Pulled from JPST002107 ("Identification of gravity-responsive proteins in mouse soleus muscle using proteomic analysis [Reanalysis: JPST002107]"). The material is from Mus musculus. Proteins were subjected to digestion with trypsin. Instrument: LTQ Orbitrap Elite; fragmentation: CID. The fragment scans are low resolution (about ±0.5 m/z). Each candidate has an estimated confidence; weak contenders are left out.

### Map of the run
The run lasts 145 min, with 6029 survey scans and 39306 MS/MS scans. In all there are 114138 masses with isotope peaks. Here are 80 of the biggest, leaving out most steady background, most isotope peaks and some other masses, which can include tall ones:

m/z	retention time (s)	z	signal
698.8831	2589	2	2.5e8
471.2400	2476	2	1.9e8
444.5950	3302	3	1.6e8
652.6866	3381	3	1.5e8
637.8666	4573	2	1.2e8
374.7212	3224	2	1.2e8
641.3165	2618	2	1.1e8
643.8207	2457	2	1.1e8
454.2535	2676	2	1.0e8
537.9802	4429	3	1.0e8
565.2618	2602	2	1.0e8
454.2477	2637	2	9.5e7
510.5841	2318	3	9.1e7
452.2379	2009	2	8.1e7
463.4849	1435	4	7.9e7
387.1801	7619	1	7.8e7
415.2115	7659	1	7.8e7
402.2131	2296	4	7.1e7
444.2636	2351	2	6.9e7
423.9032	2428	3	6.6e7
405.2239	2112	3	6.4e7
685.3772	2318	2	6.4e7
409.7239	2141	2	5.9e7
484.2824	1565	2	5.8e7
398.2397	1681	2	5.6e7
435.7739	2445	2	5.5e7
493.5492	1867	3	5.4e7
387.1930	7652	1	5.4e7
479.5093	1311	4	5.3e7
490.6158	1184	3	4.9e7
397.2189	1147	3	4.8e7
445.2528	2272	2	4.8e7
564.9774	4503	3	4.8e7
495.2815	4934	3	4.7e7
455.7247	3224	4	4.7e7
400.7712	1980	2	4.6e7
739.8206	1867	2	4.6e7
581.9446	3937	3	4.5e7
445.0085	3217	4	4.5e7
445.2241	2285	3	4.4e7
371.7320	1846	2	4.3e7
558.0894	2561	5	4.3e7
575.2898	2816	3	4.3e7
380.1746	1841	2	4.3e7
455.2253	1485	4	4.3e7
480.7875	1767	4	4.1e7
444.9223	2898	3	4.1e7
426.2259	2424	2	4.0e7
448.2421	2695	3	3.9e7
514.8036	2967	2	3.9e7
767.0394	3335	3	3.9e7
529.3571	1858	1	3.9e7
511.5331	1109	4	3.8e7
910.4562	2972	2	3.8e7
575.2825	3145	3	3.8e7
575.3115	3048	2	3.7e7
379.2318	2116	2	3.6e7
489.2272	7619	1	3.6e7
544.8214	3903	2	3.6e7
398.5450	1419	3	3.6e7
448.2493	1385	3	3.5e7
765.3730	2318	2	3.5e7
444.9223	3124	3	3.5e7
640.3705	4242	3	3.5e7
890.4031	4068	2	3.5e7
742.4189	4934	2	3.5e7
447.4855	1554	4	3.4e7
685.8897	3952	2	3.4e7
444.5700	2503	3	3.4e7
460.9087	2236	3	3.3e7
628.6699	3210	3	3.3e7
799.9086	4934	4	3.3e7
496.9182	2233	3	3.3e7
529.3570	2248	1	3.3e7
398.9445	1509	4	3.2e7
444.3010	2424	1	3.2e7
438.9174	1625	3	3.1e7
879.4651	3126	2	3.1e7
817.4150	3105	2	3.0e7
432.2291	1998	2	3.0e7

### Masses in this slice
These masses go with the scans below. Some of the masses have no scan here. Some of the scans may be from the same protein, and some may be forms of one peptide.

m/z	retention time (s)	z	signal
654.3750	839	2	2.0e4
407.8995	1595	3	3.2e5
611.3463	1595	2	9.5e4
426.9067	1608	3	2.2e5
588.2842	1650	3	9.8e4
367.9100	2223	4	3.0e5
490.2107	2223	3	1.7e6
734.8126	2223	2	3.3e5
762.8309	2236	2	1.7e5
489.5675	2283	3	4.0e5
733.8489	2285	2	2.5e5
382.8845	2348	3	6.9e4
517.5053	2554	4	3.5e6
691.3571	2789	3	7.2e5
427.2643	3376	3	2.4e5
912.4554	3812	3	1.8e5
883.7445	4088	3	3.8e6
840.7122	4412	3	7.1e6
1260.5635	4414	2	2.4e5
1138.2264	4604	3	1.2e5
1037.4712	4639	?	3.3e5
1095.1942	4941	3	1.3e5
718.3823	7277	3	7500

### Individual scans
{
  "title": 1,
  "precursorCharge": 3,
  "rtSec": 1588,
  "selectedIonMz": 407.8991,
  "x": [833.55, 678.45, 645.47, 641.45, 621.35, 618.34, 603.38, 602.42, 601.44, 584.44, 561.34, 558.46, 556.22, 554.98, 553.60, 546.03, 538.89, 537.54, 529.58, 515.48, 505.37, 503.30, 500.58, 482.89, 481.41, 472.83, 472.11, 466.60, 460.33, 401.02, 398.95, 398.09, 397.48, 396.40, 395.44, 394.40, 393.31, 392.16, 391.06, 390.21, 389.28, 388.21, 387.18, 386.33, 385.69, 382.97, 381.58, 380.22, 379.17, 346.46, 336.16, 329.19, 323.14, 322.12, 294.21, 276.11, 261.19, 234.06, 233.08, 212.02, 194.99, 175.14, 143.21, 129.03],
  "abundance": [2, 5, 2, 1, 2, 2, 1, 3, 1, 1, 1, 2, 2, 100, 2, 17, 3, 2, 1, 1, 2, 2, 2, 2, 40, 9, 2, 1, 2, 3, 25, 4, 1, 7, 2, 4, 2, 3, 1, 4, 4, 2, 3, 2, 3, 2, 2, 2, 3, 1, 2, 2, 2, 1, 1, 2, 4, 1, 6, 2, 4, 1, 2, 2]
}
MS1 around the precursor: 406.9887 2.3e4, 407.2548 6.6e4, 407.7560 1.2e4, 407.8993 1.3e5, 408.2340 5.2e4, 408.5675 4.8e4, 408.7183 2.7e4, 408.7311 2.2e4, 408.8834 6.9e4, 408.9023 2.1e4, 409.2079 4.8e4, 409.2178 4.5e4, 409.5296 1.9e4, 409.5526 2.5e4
What it could be:
  IFKSQGTALEK | 0.99
Assignments: 261.19 (b2); 481.41 (y9 2+); 546.03 (y10-H2O 2+); 554.98 (y10 2+)

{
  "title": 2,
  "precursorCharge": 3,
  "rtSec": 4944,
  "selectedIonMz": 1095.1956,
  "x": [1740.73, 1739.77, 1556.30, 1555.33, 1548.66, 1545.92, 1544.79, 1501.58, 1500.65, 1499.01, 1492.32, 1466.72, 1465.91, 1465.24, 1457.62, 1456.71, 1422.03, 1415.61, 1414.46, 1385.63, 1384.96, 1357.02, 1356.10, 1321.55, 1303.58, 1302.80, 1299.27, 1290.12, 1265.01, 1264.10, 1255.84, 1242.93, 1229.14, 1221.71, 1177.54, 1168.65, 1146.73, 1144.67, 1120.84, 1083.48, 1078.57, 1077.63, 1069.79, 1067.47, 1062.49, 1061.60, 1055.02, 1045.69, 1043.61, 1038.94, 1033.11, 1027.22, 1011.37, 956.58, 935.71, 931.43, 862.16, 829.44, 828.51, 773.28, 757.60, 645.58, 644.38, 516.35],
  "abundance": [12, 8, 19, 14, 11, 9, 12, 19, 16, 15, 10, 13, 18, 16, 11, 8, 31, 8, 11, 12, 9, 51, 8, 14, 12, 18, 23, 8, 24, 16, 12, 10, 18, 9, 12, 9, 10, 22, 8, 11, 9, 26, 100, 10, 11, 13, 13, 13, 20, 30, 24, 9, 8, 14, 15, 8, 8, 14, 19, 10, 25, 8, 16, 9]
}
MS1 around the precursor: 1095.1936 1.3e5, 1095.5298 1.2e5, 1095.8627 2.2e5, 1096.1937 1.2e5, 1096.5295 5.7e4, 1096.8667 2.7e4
What it could be:
  AVLASMDNENMHTPDIGGQGTTSQAIQDIIR | 0.99
Assignments: 516.35 (y4); 644.38 (y5); 757.60 (y6); 773.28 (y15 2+); 828.51 (y7); 862.16 (b16-NH3 2+); 931.43 (b9); 935.71 (y18 2+); 956.58 (y8); 1043.61 (y9); 1055.02 (y20 2+); 1061.60 (b21-H2O 2+); 1144.67 (y10); 1264.10 (b25 2+); 1302.80 (y12); 1356.10 (y25 2+); 1384.96 (b27 2+); 1422.03 (y26 2+); 1465.24 (y27 2+); 1499.01 (b29 2+); 1500.65 (y28 2+); 1544.79 (y15); 1545.92 (y15 isotope); 1555.33 (b30 2+); 1739.77 (b16)

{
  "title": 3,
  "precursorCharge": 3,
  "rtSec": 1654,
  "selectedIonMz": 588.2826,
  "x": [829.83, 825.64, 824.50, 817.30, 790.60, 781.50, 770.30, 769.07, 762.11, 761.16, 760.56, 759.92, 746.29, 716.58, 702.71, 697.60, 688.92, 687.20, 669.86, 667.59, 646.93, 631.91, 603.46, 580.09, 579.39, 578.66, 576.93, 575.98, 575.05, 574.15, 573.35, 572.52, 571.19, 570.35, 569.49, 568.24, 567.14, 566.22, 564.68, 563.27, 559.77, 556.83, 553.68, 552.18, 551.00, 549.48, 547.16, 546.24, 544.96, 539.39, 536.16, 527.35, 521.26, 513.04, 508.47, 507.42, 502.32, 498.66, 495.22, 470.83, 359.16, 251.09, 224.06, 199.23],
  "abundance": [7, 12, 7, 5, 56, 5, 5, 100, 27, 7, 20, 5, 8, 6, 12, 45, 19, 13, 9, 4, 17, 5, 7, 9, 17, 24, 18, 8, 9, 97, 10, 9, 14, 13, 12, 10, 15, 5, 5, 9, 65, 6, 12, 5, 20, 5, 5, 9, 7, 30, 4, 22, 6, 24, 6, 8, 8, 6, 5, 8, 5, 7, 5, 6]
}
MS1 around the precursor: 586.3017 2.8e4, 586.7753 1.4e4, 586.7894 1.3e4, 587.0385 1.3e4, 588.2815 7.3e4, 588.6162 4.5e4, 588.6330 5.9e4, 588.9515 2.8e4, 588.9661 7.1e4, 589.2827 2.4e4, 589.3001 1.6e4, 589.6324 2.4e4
What it could be:
  ILC(cam)NK(carb)C(cam)ATREDSPR | 0.85
Assignments: 199.23 (a2); 513.04 (y12 3+); 546.24 (y9 2+); 603.46 (y5); 631.91 (y10 2+); 688.92 (y11 2+); 702.71 (b11 2+); 746.29 (b12 2+); 769.07 (y12 2+); 825.64 (y13 2+)

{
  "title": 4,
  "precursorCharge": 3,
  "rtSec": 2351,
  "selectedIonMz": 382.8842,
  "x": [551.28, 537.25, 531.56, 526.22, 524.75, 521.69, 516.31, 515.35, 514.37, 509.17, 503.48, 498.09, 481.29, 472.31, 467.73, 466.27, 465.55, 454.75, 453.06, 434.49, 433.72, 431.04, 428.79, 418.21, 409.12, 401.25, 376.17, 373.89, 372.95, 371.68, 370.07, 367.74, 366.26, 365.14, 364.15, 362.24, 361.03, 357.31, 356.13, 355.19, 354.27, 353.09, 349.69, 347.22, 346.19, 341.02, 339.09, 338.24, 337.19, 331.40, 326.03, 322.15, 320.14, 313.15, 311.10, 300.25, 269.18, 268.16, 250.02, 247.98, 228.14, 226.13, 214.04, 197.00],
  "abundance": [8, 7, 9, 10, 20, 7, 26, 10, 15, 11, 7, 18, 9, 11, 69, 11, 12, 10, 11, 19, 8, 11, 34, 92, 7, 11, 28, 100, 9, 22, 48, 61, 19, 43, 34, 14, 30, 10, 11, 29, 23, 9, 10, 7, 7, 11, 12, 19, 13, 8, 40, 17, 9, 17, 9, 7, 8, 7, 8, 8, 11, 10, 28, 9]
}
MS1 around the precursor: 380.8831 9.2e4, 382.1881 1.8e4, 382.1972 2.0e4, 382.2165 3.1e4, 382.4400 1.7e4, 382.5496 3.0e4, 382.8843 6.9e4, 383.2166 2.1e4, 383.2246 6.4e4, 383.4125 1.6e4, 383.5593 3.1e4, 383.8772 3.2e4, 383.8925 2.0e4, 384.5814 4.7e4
What it could be: no peptide assigned

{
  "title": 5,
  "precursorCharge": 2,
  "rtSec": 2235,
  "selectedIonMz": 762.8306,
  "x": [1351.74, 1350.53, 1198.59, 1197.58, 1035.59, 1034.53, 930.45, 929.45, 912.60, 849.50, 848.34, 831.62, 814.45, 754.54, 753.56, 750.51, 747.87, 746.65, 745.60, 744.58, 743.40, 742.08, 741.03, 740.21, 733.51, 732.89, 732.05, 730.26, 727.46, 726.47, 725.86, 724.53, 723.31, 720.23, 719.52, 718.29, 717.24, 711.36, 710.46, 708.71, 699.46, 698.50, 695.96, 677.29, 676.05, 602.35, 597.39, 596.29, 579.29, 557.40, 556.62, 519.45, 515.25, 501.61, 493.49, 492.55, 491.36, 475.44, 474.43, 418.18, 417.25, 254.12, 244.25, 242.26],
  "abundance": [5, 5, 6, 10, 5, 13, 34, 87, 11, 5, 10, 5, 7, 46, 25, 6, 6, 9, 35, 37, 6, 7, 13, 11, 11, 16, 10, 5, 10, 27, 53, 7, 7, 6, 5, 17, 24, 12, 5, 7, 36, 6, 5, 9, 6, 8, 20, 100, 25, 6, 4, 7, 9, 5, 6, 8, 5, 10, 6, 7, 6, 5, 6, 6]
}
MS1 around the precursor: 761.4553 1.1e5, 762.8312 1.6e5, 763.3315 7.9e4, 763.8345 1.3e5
What it could be:
  (cam)-NRYWHDNC(cam)FR | 0.40
Assignments: 491.36 (b3); 579.29 (y4-NH3); 596.29 (y4); 597.39 (y4 isotope); 677.29 (b4); 711.36 (y5); 814.45 (b5); 848.34 (y6); 849.50 (y6 isotope); 929.45 (b6); 930.45 (b6 isotope); 1034.53 (y7); 1035.59 (y7 isotope); 1197.58 (y8); 1198.59 (y8 isotope); 1350.53 (b9)

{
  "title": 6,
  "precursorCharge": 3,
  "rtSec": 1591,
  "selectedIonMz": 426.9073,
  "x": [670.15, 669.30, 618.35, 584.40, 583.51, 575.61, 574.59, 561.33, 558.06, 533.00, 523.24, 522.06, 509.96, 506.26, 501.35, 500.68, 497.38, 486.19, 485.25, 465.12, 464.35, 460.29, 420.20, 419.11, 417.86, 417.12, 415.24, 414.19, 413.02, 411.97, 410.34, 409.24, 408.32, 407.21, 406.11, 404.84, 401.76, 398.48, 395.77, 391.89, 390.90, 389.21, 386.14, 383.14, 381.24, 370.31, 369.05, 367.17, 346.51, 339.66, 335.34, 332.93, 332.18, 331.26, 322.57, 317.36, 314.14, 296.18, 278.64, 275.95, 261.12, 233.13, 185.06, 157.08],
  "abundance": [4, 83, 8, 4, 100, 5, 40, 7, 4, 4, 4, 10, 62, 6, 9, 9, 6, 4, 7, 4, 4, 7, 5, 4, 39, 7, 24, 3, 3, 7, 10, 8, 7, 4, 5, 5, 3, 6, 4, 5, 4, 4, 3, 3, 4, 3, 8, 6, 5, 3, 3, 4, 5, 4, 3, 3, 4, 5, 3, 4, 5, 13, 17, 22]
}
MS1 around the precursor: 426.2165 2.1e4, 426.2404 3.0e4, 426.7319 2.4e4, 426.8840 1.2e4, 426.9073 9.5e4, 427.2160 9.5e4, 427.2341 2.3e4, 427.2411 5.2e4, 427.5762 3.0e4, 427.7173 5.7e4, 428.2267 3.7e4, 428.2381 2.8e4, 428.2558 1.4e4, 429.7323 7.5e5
Against scan 1, this peptide measures about 57.02 Da heavier. Recurring here: that scan's b2. Shifted by that mass, divided by the ion's charge: scan 1's y9 2+ to 509.96, y10 2+ to 583.51.
What it could be:
  IFK(cam)SQGTALEK | 0.85
Assignments: 233.13 (a2); 261.12 (b2); 389.21 (y3); 410.34 (b7 2+); 460.29 (y4); 500.68 (y9-H2O 2+); 509.96 (y9 2+); 561.33 (y5); 583.51 (y10 2+); 618.35 (y6)

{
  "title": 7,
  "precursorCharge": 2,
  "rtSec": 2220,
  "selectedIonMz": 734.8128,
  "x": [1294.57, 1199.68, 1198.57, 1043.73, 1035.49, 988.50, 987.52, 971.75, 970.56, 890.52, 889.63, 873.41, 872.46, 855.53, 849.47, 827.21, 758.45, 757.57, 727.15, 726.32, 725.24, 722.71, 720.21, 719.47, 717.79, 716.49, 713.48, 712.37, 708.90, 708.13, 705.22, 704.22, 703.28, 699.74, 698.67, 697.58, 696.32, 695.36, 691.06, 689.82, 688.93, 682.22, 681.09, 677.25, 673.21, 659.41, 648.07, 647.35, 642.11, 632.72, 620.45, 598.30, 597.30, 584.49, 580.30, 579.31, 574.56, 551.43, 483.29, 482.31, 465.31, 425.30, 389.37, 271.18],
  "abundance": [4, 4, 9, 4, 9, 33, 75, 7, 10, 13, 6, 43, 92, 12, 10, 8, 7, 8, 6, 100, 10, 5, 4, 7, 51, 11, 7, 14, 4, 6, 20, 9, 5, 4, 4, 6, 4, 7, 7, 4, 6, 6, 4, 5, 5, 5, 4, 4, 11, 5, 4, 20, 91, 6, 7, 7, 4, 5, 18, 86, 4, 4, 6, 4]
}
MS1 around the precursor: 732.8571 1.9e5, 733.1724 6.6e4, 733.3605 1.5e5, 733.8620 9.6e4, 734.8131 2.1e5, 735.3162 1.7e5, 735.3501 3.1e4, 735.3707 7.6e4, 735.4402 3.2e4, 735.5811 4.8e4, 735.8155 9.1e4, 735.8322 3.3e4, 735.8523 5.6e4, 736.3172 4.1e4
What it could be:
  NRYWHDN(deam)C(cam)FR | 0.99
Assignments: 271.18 (b2); 425.30 (y6 2+); 465.31 (y3-NH3); 482.31 (y3); 483.29 (y3 isotope); 579.31 (y4-H2O); 597.30 (y4); 598.30 (y4 isotope); 620.45 (b4); 695.36 (y5-NH3); 712.37 (y5); 713.48 (y5 isotope); 757.57 (b5); 849.47 (y6); 855.53 (b6-NH3); 872.46 (b6); 873.41 (b6 isotope); 970.56 (b7-NH3); 971.75 (b7-NH3 isotope); 987.52 (b7); 988.50 (b7 isotope); 1035.49 (y7); 1198.57 (y8); 1199.68 (y8 isotope); 1294.57 (b9)

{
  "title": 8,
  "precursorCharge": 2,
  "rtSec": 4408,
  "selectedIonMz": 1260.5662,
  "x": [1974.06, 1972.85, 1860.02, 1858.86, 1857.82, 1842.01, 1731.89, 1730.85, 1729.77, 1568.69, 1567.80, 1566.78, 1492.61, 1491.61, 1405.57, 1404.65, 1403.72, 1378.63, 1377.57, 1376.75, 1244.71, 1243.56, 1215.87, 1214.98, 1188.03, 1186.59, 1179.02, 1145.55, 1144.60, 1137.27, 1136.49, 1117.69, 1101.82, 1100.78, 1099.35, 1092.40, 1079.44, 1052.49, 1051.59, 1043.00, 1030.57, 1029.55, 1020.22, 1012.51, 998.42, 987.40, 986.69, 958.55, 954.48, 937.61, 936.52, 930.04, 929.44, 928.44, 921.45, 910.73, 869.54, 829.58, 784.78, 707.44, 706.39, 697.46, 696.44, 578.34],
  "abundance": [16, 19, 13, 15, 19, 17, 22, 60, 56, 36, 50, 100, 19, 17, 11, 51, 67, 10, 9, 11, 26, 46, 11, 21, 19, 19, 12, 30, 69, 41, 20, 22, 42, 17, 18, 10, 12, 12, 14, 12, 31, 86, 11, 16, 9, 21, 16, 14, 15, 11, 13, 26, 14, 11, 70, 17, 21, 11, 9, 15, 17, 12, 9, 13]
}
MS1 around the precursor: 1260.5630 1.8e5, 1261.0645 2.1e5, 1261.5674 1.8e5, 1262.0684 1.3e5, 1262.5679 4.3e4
What it could be:
  FTAVEDQYYC(cam)VDC(cam)YKNFVAK | 0.99
Assignments: 578.34 (y5); 706.39 (y6); 869.54 (y7); 929.44 (y14 2+); 936.52 (b8-H2O); 954.48 (b8); 1012.51 (y8-NH3); 1029.55 (y8); 1030.57 (y8 isotope); 1051.59 (y16 2+); 1136.49 (y18 2+); 1144.60 (y9); 1145.55 (y9 isotope); 1243.56 (y10); 1244.71 (y10 isotope); 1376.75 (b11); 1377.57 (b11 isotope); 1403.72 (y11); 1404.65 (y11 isotope); 1491.61 (b12); 1492.61 (b12 isotope); 1566.78 (y12); 1567.80 (y12 isotope); 1729.77 (y13); 1730.85 (y13 isotope); 1857.82 (y14); 1858.86 (y14 isotope); 1972.85 (y15)

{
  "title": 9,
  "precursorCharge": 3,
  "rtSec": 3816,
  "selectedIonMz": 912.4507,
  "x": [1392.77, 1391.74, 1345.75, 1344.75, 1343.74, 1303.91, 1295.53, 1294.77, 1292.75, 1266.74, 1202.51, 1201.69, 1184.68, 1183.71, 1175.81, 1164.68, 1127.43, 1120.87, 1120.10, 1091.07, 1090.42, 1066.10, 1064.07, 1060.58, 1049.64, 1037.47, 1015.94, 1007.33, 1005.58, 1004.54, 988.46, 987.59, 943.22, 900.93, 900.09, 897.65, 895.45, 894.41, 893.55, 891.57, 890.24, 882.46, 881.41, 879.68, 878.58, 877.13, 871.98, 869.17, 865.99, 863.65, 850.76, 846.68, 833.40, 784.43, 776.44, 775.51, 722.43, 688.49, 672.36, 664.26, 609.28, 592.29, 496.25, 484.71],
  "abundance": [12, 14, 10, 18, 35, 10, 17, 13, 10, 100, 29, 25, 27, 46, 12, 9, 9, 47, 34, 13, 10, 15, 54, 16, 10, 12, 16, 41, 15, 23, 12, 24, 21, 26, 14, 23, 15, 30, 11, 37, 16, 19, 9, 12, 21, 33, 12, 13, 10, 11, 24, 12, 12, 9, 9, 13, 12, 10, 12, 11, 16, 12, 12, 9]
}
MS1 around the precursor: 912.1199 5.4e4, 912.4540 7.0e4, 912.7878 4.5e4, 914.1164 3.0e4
What it could be:
  VREVFGSGTAC(cam)QVC(cam)PVHQILYEGK selected as M+1 | 0.65
  VREVFGSGTAC(cam)Q(deam)VC(cam)PVHQILYEGK | 0.20
Deamidation and a 13C precursor both add about 1 Da.
Assignments (top candidate): 496.25 (y4); 609.28 (y5); 688.49 (b6); 722.43 (y6); 775.51 (b7); 943.22 (b17 2+ or y16-H2O 2+); 987.59 (y8); 988.46 (y8 isotope); 1004.54 (b10); 1005.58 (b10 isotope); 1007.33 (b18 2+); 1120.10 (b20 2+); 1164.68 (b11); 1175.81 (y21 2+); 1183.71 (y10); 1184.68 (y10 isotope); 1201.69 (b21 2+); 1292.75 (b12); 1294.77 (b23 2+); 1343.74 (y11); 1344.75 (y11 isotope); 1391.74 (b13); 1392.77 (b13 isotope)

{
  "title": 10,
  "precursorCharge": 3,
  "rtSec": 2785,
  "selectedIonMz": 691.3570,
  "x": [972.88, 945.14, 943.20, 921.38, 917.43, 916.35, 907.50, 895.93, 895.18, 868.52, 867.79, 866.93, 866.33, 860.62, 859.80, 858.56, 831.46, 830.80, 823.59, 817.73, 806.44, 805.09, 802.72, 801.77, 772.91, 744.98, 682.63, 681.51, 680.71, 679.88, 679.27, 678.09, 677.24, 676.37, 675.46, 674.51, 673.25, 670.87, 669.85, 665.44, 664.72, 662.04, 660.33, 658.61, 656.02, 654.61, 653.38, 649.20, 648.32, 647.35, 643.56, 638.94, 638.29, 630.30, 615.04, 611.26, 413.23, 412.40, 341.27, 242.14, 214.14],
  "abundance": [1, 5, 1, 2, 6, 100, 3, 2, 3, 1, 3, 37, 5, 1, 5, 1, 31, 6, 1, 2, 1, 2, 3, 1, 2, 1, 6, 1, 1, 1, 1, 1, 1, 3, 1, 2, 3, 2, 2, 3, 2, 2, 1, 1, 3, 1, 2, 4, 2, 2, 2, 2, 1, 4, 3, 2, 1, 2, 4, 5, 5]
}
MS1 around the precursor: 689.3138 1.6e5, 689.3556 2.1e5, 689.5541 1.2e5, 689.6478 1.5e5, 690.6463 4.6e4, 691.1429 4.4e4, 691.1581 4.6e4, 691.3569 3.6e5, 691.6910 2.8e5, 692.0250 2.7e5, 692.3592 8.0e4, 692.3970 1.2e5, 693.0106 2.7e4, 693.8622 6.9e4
What it could be:
  (cam)-AIVAGDQNVEYKGTVWHK | 0.80
Assignments: 214.14 (a2); 242.14 (b2); 341.27 (b3); 412.40 (b4); 673.25 (b12 2+); 802.72 (y13 2+); 866.33 (y15 2+); 895.18 (b16 2+); 916.35 (y16 2+)

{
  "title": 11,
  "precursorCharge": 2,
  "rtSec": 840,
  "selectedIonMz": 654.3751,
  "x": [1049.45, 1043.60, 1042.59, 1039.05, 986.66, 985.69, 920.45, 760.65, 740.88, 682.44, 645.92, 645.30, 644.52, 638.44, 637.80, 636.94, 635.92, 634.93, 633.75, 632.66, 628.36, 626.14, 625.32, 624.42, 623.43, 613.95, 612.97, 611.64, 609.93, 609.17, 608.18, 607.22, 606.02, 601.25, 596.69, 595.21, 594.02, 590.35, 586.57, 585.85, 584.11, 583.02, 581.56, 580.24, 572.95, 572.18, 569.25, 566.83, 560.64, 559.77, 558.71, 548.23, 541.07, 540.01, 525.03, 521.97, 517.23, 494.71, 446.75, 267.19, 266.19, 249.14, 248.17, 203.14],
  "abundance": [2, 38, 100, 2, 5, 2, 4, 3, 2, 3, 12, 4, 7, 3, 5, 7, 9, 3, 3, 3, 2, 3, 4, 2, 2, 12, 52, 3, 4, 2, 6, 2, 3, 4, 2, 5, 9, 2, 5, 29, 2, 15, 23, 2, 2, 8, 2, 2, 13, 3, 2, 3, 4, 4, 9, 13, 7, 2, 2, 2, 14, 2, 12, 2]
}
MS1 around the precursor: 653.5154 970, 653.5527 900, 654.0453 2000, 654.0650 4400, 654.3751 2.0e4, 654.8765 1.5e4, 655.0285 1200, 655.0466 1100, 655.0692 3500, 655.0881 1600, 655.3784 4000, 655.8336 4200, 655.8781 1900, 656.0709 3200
What it could be:
  HKPK(cam)ATAEQLK | 0.70
Assignments: 248.17 (b2-H2O); 266.19 (b2); 517.23 (y4); 521.97 (y9 2+); 525.03 (b9 2+); 548.23 (b4); 581.56 (b10 2+); 585.85 (y10 2+); 601.25 (b5-H2O); 920.45 (b8); 1042.59 (y9); 1043.60 (y9 isotope)

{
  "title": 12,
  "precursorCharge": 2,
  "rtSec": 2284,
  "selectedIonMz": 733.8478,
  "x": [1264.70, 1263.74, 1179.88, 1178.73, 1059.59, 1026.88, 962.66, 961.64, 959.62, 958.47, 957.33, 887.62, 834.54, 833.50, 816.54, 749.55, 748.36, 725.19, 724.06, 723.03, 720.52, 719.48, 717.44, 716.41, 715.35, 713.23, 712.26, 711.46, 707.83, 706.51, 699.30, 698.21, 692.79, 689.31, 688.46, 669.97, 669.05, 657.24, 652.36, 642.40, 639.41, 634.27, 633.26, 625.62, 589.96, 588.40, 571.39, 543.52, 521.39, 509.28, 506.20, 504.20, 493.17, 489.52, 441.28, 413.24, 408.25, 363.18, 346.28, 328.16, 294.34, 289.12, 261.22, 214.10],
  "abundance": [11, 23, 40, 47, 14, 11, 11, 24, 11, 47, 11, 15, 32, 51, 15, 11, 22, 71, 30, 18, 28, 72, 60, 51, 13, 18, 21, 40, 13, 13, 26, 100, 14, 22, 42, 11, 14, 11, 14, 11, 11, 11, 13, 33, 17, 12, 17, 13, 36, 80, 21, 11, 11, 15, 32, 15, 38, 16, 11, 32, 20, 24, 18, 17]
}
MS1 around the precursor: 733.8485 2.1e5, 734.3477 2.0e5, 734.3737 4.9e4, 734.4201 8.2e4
What it could be:
  (cam)-C(cam)AGC(cam)KNPITGFGK | 0.90
Assignments: 261.22 (a2); 289.12 (b2); 328.16 (b3-H2O); 346.28 (b3); 408.25 (y4); 506.20 (b4); 509.28 (y5); 589.96 (y11 2+); 625.62 (y12 2+); 634.27 (b5); 719.48 (y7); 720.52 (y7 isotope); 725.19 (p-H2O 2+); 748.36 (b6); 749.55 (b6 isotope); 833.50 (y8); 834.54 (y8 isotope); 958.47 (b8); 959.62 (b8 isotope); 961.64 (y9); 962.66 (y9 isotope); 1059.59 (b9); 1178.73 (y11); 1179.88 (y11 isotope); 1263.74 (b11); 1264.70 (b11 isotope)

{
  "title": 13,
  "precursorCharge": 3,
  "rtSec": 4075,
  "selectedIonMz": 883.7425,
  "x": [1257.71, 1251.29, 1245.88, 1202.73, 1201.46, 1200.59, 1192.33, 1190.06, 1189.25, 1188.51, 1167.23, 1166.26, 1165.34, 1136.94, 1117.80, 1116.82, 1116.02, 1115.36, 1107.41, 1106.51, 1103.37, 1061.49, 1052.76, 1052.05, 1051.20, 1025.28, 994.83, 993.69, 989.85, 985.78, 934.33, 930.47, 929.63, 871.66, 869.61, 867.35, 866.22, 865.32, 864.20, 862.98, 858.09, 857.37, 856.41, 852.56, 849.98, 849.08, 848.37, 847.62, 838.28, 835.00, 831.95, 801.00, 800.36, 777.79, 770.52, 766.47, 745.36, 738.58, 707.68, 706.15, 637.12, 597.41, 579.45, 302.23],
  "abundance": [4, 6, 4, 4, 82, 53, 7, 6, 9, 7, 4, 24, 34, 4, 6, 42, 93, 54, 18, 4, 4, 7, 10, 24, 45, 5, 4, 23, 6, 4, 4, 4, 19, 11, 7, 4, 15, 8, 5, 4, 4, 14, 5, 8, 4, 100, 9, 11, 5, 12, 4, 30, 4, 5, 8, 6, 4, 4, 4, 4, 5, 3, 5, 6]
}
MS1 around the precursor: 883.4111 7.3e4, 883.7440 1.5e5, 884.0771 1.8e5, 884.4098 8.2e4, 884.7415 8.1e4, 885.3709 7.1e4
What it could be:
  FTAVEDQYYC(cam)VDC(cam)YKNFVAKK selected as M+1 | 0.85
Assignments: 302.23 (b3-H2O); 579.45 (y9 2+); 637.12 (y10 2+); 766.47 (y12 2+); 801.00 (y19 3+); 835.00 (b20 3+); 847.62 (y13 2+); 929.63 (y14 2+); 993.69 (y15 2+); 1051.20 (y16 2+); 1115.36 (y17 2+); 1165.34 (y18 2+); 1200.59 (y19 2+); 1251.29 (y20 2+)

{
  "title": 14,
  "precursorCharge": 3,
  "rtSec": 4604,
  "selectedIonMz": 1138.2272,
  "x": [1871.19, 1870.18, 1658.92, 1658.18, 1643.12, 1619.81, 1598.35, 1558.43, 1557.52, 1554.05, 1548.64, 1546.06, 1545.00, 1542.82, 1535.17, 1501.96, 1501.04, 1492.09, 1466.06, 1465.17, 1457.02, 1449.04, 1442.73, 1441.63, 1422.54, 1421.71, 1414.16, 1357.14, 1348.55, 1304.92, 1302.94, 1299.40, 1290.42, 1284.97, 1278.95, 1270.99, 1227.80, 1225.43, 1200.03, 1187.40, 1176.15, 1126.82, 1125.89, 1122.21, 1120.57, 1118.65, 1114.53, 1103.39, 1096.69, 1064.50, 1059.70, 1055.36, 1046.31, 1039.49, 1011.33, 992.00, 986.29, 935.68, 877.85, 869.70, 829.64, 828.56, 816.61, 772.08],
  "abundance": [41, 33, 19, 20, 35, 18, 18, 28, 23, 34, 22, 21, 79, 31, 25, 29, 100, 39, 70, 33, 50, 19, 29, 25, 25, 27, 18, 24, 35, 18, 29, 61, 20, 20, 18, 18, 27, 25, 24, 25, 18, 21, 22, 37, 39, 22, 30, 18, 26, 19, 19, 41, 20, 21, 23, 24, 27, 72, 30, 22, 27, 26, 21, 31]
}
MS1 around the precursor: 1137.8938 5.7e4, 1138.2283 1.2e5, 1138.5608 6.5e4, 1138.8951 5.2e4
What it could be:
  KAVLASMDNENMHTPDIGGQGTTSQAIQDIIR selected as M+1 | 0.75
  KAVLASMDNENMHTPDIGGQ(deam)GTTSQAIQDIIR | 0.10
Assignments (top candidate): 772.08 (b14 2+); 816.61 (b8); 828.56 (y7); 829.64 (y16 2+); 877.85 (b16 2+); 935.68 (y18 2+); 986.29 (y19 2+); 1059.70 (b10); 1125.89 (b22-H2O 2+); 1227.80 (y11-H2O); 1302.94 (y12); 1304.92 (b12); 1421.71 (y26 2+); 1441.63 (b13); 1449.04 (b28 2+); 1465.17 (y27 2+); 1501.04 (y28 2+); 1542.82 (b14); 1545.00 (y15); 1546.06 (y15 isotope); 1554.05 (b30-H2O 2+); 1557.52 (y29 2+); 1658.18 (y16); 1870.18 (y18); 1871.19 (y18 isotope)

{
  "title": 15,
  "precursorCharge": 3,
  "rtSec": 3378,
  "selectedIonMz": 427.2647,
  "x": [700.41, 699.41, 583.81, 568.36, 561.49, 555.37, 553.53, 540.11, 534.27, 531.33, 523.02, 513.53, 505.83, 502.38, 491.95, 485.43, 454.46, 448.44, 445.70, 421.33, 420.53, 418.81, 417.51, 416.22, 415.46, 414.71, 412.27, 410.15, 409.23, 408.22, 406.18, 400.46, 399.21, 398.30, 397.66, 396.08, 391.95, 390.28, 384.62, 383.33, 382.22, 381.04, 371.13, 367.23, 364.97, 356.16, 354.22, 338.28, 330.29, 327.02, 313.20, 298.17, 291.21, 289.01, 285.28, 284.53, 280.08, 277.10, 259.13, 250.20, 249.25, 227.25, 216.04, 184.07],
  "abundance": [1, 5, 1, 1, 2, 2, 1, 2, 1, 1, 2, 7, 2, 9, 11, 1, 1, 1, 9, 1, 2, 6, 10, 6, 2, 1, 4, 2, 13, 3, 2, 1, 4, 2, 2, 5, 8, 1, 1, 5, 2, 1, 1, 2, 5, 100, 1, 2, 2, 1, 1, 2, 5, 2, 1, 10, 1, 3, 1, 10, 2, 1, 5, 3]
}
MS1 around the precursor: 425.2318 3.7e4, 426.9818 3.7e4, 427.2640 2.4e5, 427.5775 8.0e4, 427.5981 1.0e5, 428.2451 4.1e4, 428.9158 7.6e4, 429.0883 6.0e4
What it could be: no reliable match

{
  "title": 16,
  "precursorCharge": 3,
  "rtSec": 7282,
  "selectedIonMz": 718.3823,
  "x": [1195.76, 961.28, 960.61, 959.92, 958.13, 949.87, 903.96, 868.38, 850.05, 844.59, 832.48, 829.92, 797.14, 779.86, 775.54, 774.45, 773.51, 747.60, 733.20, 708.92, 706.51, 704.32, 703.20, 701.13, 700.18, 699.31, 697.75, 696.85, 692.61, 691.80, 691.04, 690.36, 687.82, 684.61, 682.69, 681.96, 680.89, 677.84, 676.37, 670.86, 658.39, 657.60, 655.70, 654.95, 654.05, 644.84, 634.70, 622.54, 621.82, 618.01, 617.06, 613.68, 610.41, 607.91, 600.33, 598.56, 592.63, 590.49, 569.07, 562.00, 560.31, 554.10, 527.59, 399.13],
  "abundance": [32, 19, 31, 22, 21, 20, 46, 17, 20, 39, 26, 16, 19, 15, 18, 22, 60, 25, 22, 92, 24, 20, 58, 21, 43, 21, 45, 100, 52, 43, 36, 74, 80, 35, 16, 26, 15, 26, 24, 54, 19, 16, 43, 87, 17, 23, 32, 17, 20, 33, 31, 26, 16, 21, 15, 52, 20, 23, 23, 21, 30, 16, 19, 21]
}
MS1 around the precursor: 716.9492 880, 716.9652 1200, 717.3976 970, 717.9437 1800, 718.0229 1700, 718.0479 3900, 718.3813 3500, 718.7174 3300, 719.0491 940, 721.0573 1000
What it could be:
  TDAAVSFAK(carb)DFLAGGVAAAISK | 0.80
  (carb)-TDAAVSFAKDFLAGGVAAAISK | 0.05
Same sequence; the site is what is uncertain.
Assignments (top candidate): 560.31 (y6); 610.41 (y13 2+); 655.70 (b12 2+); 681.96 (b13-H2O 2+); 691.04 (b13 2+); 773.51 (y9); 774.45 (y9 isotope); 844.59 (y10); 868.38 (b18 2+); 903.96 (b19 2+); 960.61 (b20 2+)

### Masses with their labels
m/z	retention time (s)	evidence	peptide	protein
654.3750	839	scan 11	HKPK(cam)ATAEQLK (uncertain)	Alb, if the peptide is right
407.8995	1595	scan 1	IFKSQGTALEK	Mdh1
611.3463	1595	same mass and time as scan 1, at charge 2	IFKSQGTALEK	Mdh1
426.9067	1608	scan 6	IFK(cam)SQGTALEK	Mdh1
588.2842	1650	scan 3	ILC(cam)NK(carb)C(cam)ATREDSPR	Fhl1
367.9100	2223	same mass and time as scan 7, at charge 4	NRYWHDN(deam)C(cam)FR	Fhl1
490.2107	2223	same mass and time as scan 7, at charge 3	NRYWHDN(deam)C(cam)FR	Fhl1
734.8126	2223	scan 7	NRYWHDN(deam)C(cam)FR	Fhl1
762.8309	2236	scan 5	(cam)-NRYWHDNC(cam)FR (only a guess)	Fhl1, if the peptide is right
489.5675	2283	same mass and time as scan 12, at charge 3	(cam)-C(cam)AGC(cam)KNPITGFGK	Fhl1
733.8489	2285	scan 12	(cam)-C(cam)AGC(cam)KNPITGFGK	Fhl1
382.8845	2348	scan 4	not assigned	-
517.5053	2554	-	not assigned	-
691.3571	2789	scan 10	(cam)-AIVAGDQNVEYKGTVWHK (uncertain)	Fhl1, if the peptide is right
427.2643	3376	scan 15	not assigned	-
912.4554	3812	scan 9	VREVFGSGTAC(cam)QVC(cam)PVHQILYEGK selected as M+1 (uncertain)	Bcat2
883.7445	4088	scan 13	FTAVEDQYYC(cam)VDC(cam)YKNFVAKK selected as M+1	Fhl1
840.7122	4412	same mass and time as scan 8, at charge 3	FTAVEDQYYC(cam)VDC(cam)YKNFVAK	Fhl1
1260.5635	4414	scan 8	FTAVEDQYYC(cam)VDC(cam)YKNFVAK	Fhl1
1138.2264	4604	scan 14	KAVLASMDNENMHTPDIGGQGTTSQAIQDIIR selected as M+1 (modification uncertain)	Idh3g
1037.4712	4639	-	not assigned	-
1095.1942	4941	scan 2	AVLASMDNENMHTPDIGGQGTTSQAIQDIIR	Idh3g
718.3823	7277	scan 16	TDAAVSFAK(carb)DFLAGGVAAAISK (site uncertain)	Slc25a5

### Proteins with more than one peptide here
- Scans 2 and 14: 2 peptides of Isocitrate dehydrogenase [NAD] subunit gamma 1, mitochondrial (Idh3g, P70404). These scans cover residues 350-381 of its 393 residues.
- Scans 3, 7, 8, 12 and 13: 5 peptides of Four and a half LIM domains protein 1 (Fhl1, P97447). These scans cover residues 58-67, 87-100 and 200-233 of its 280 residues. Scans 5 and 10 may belong here too.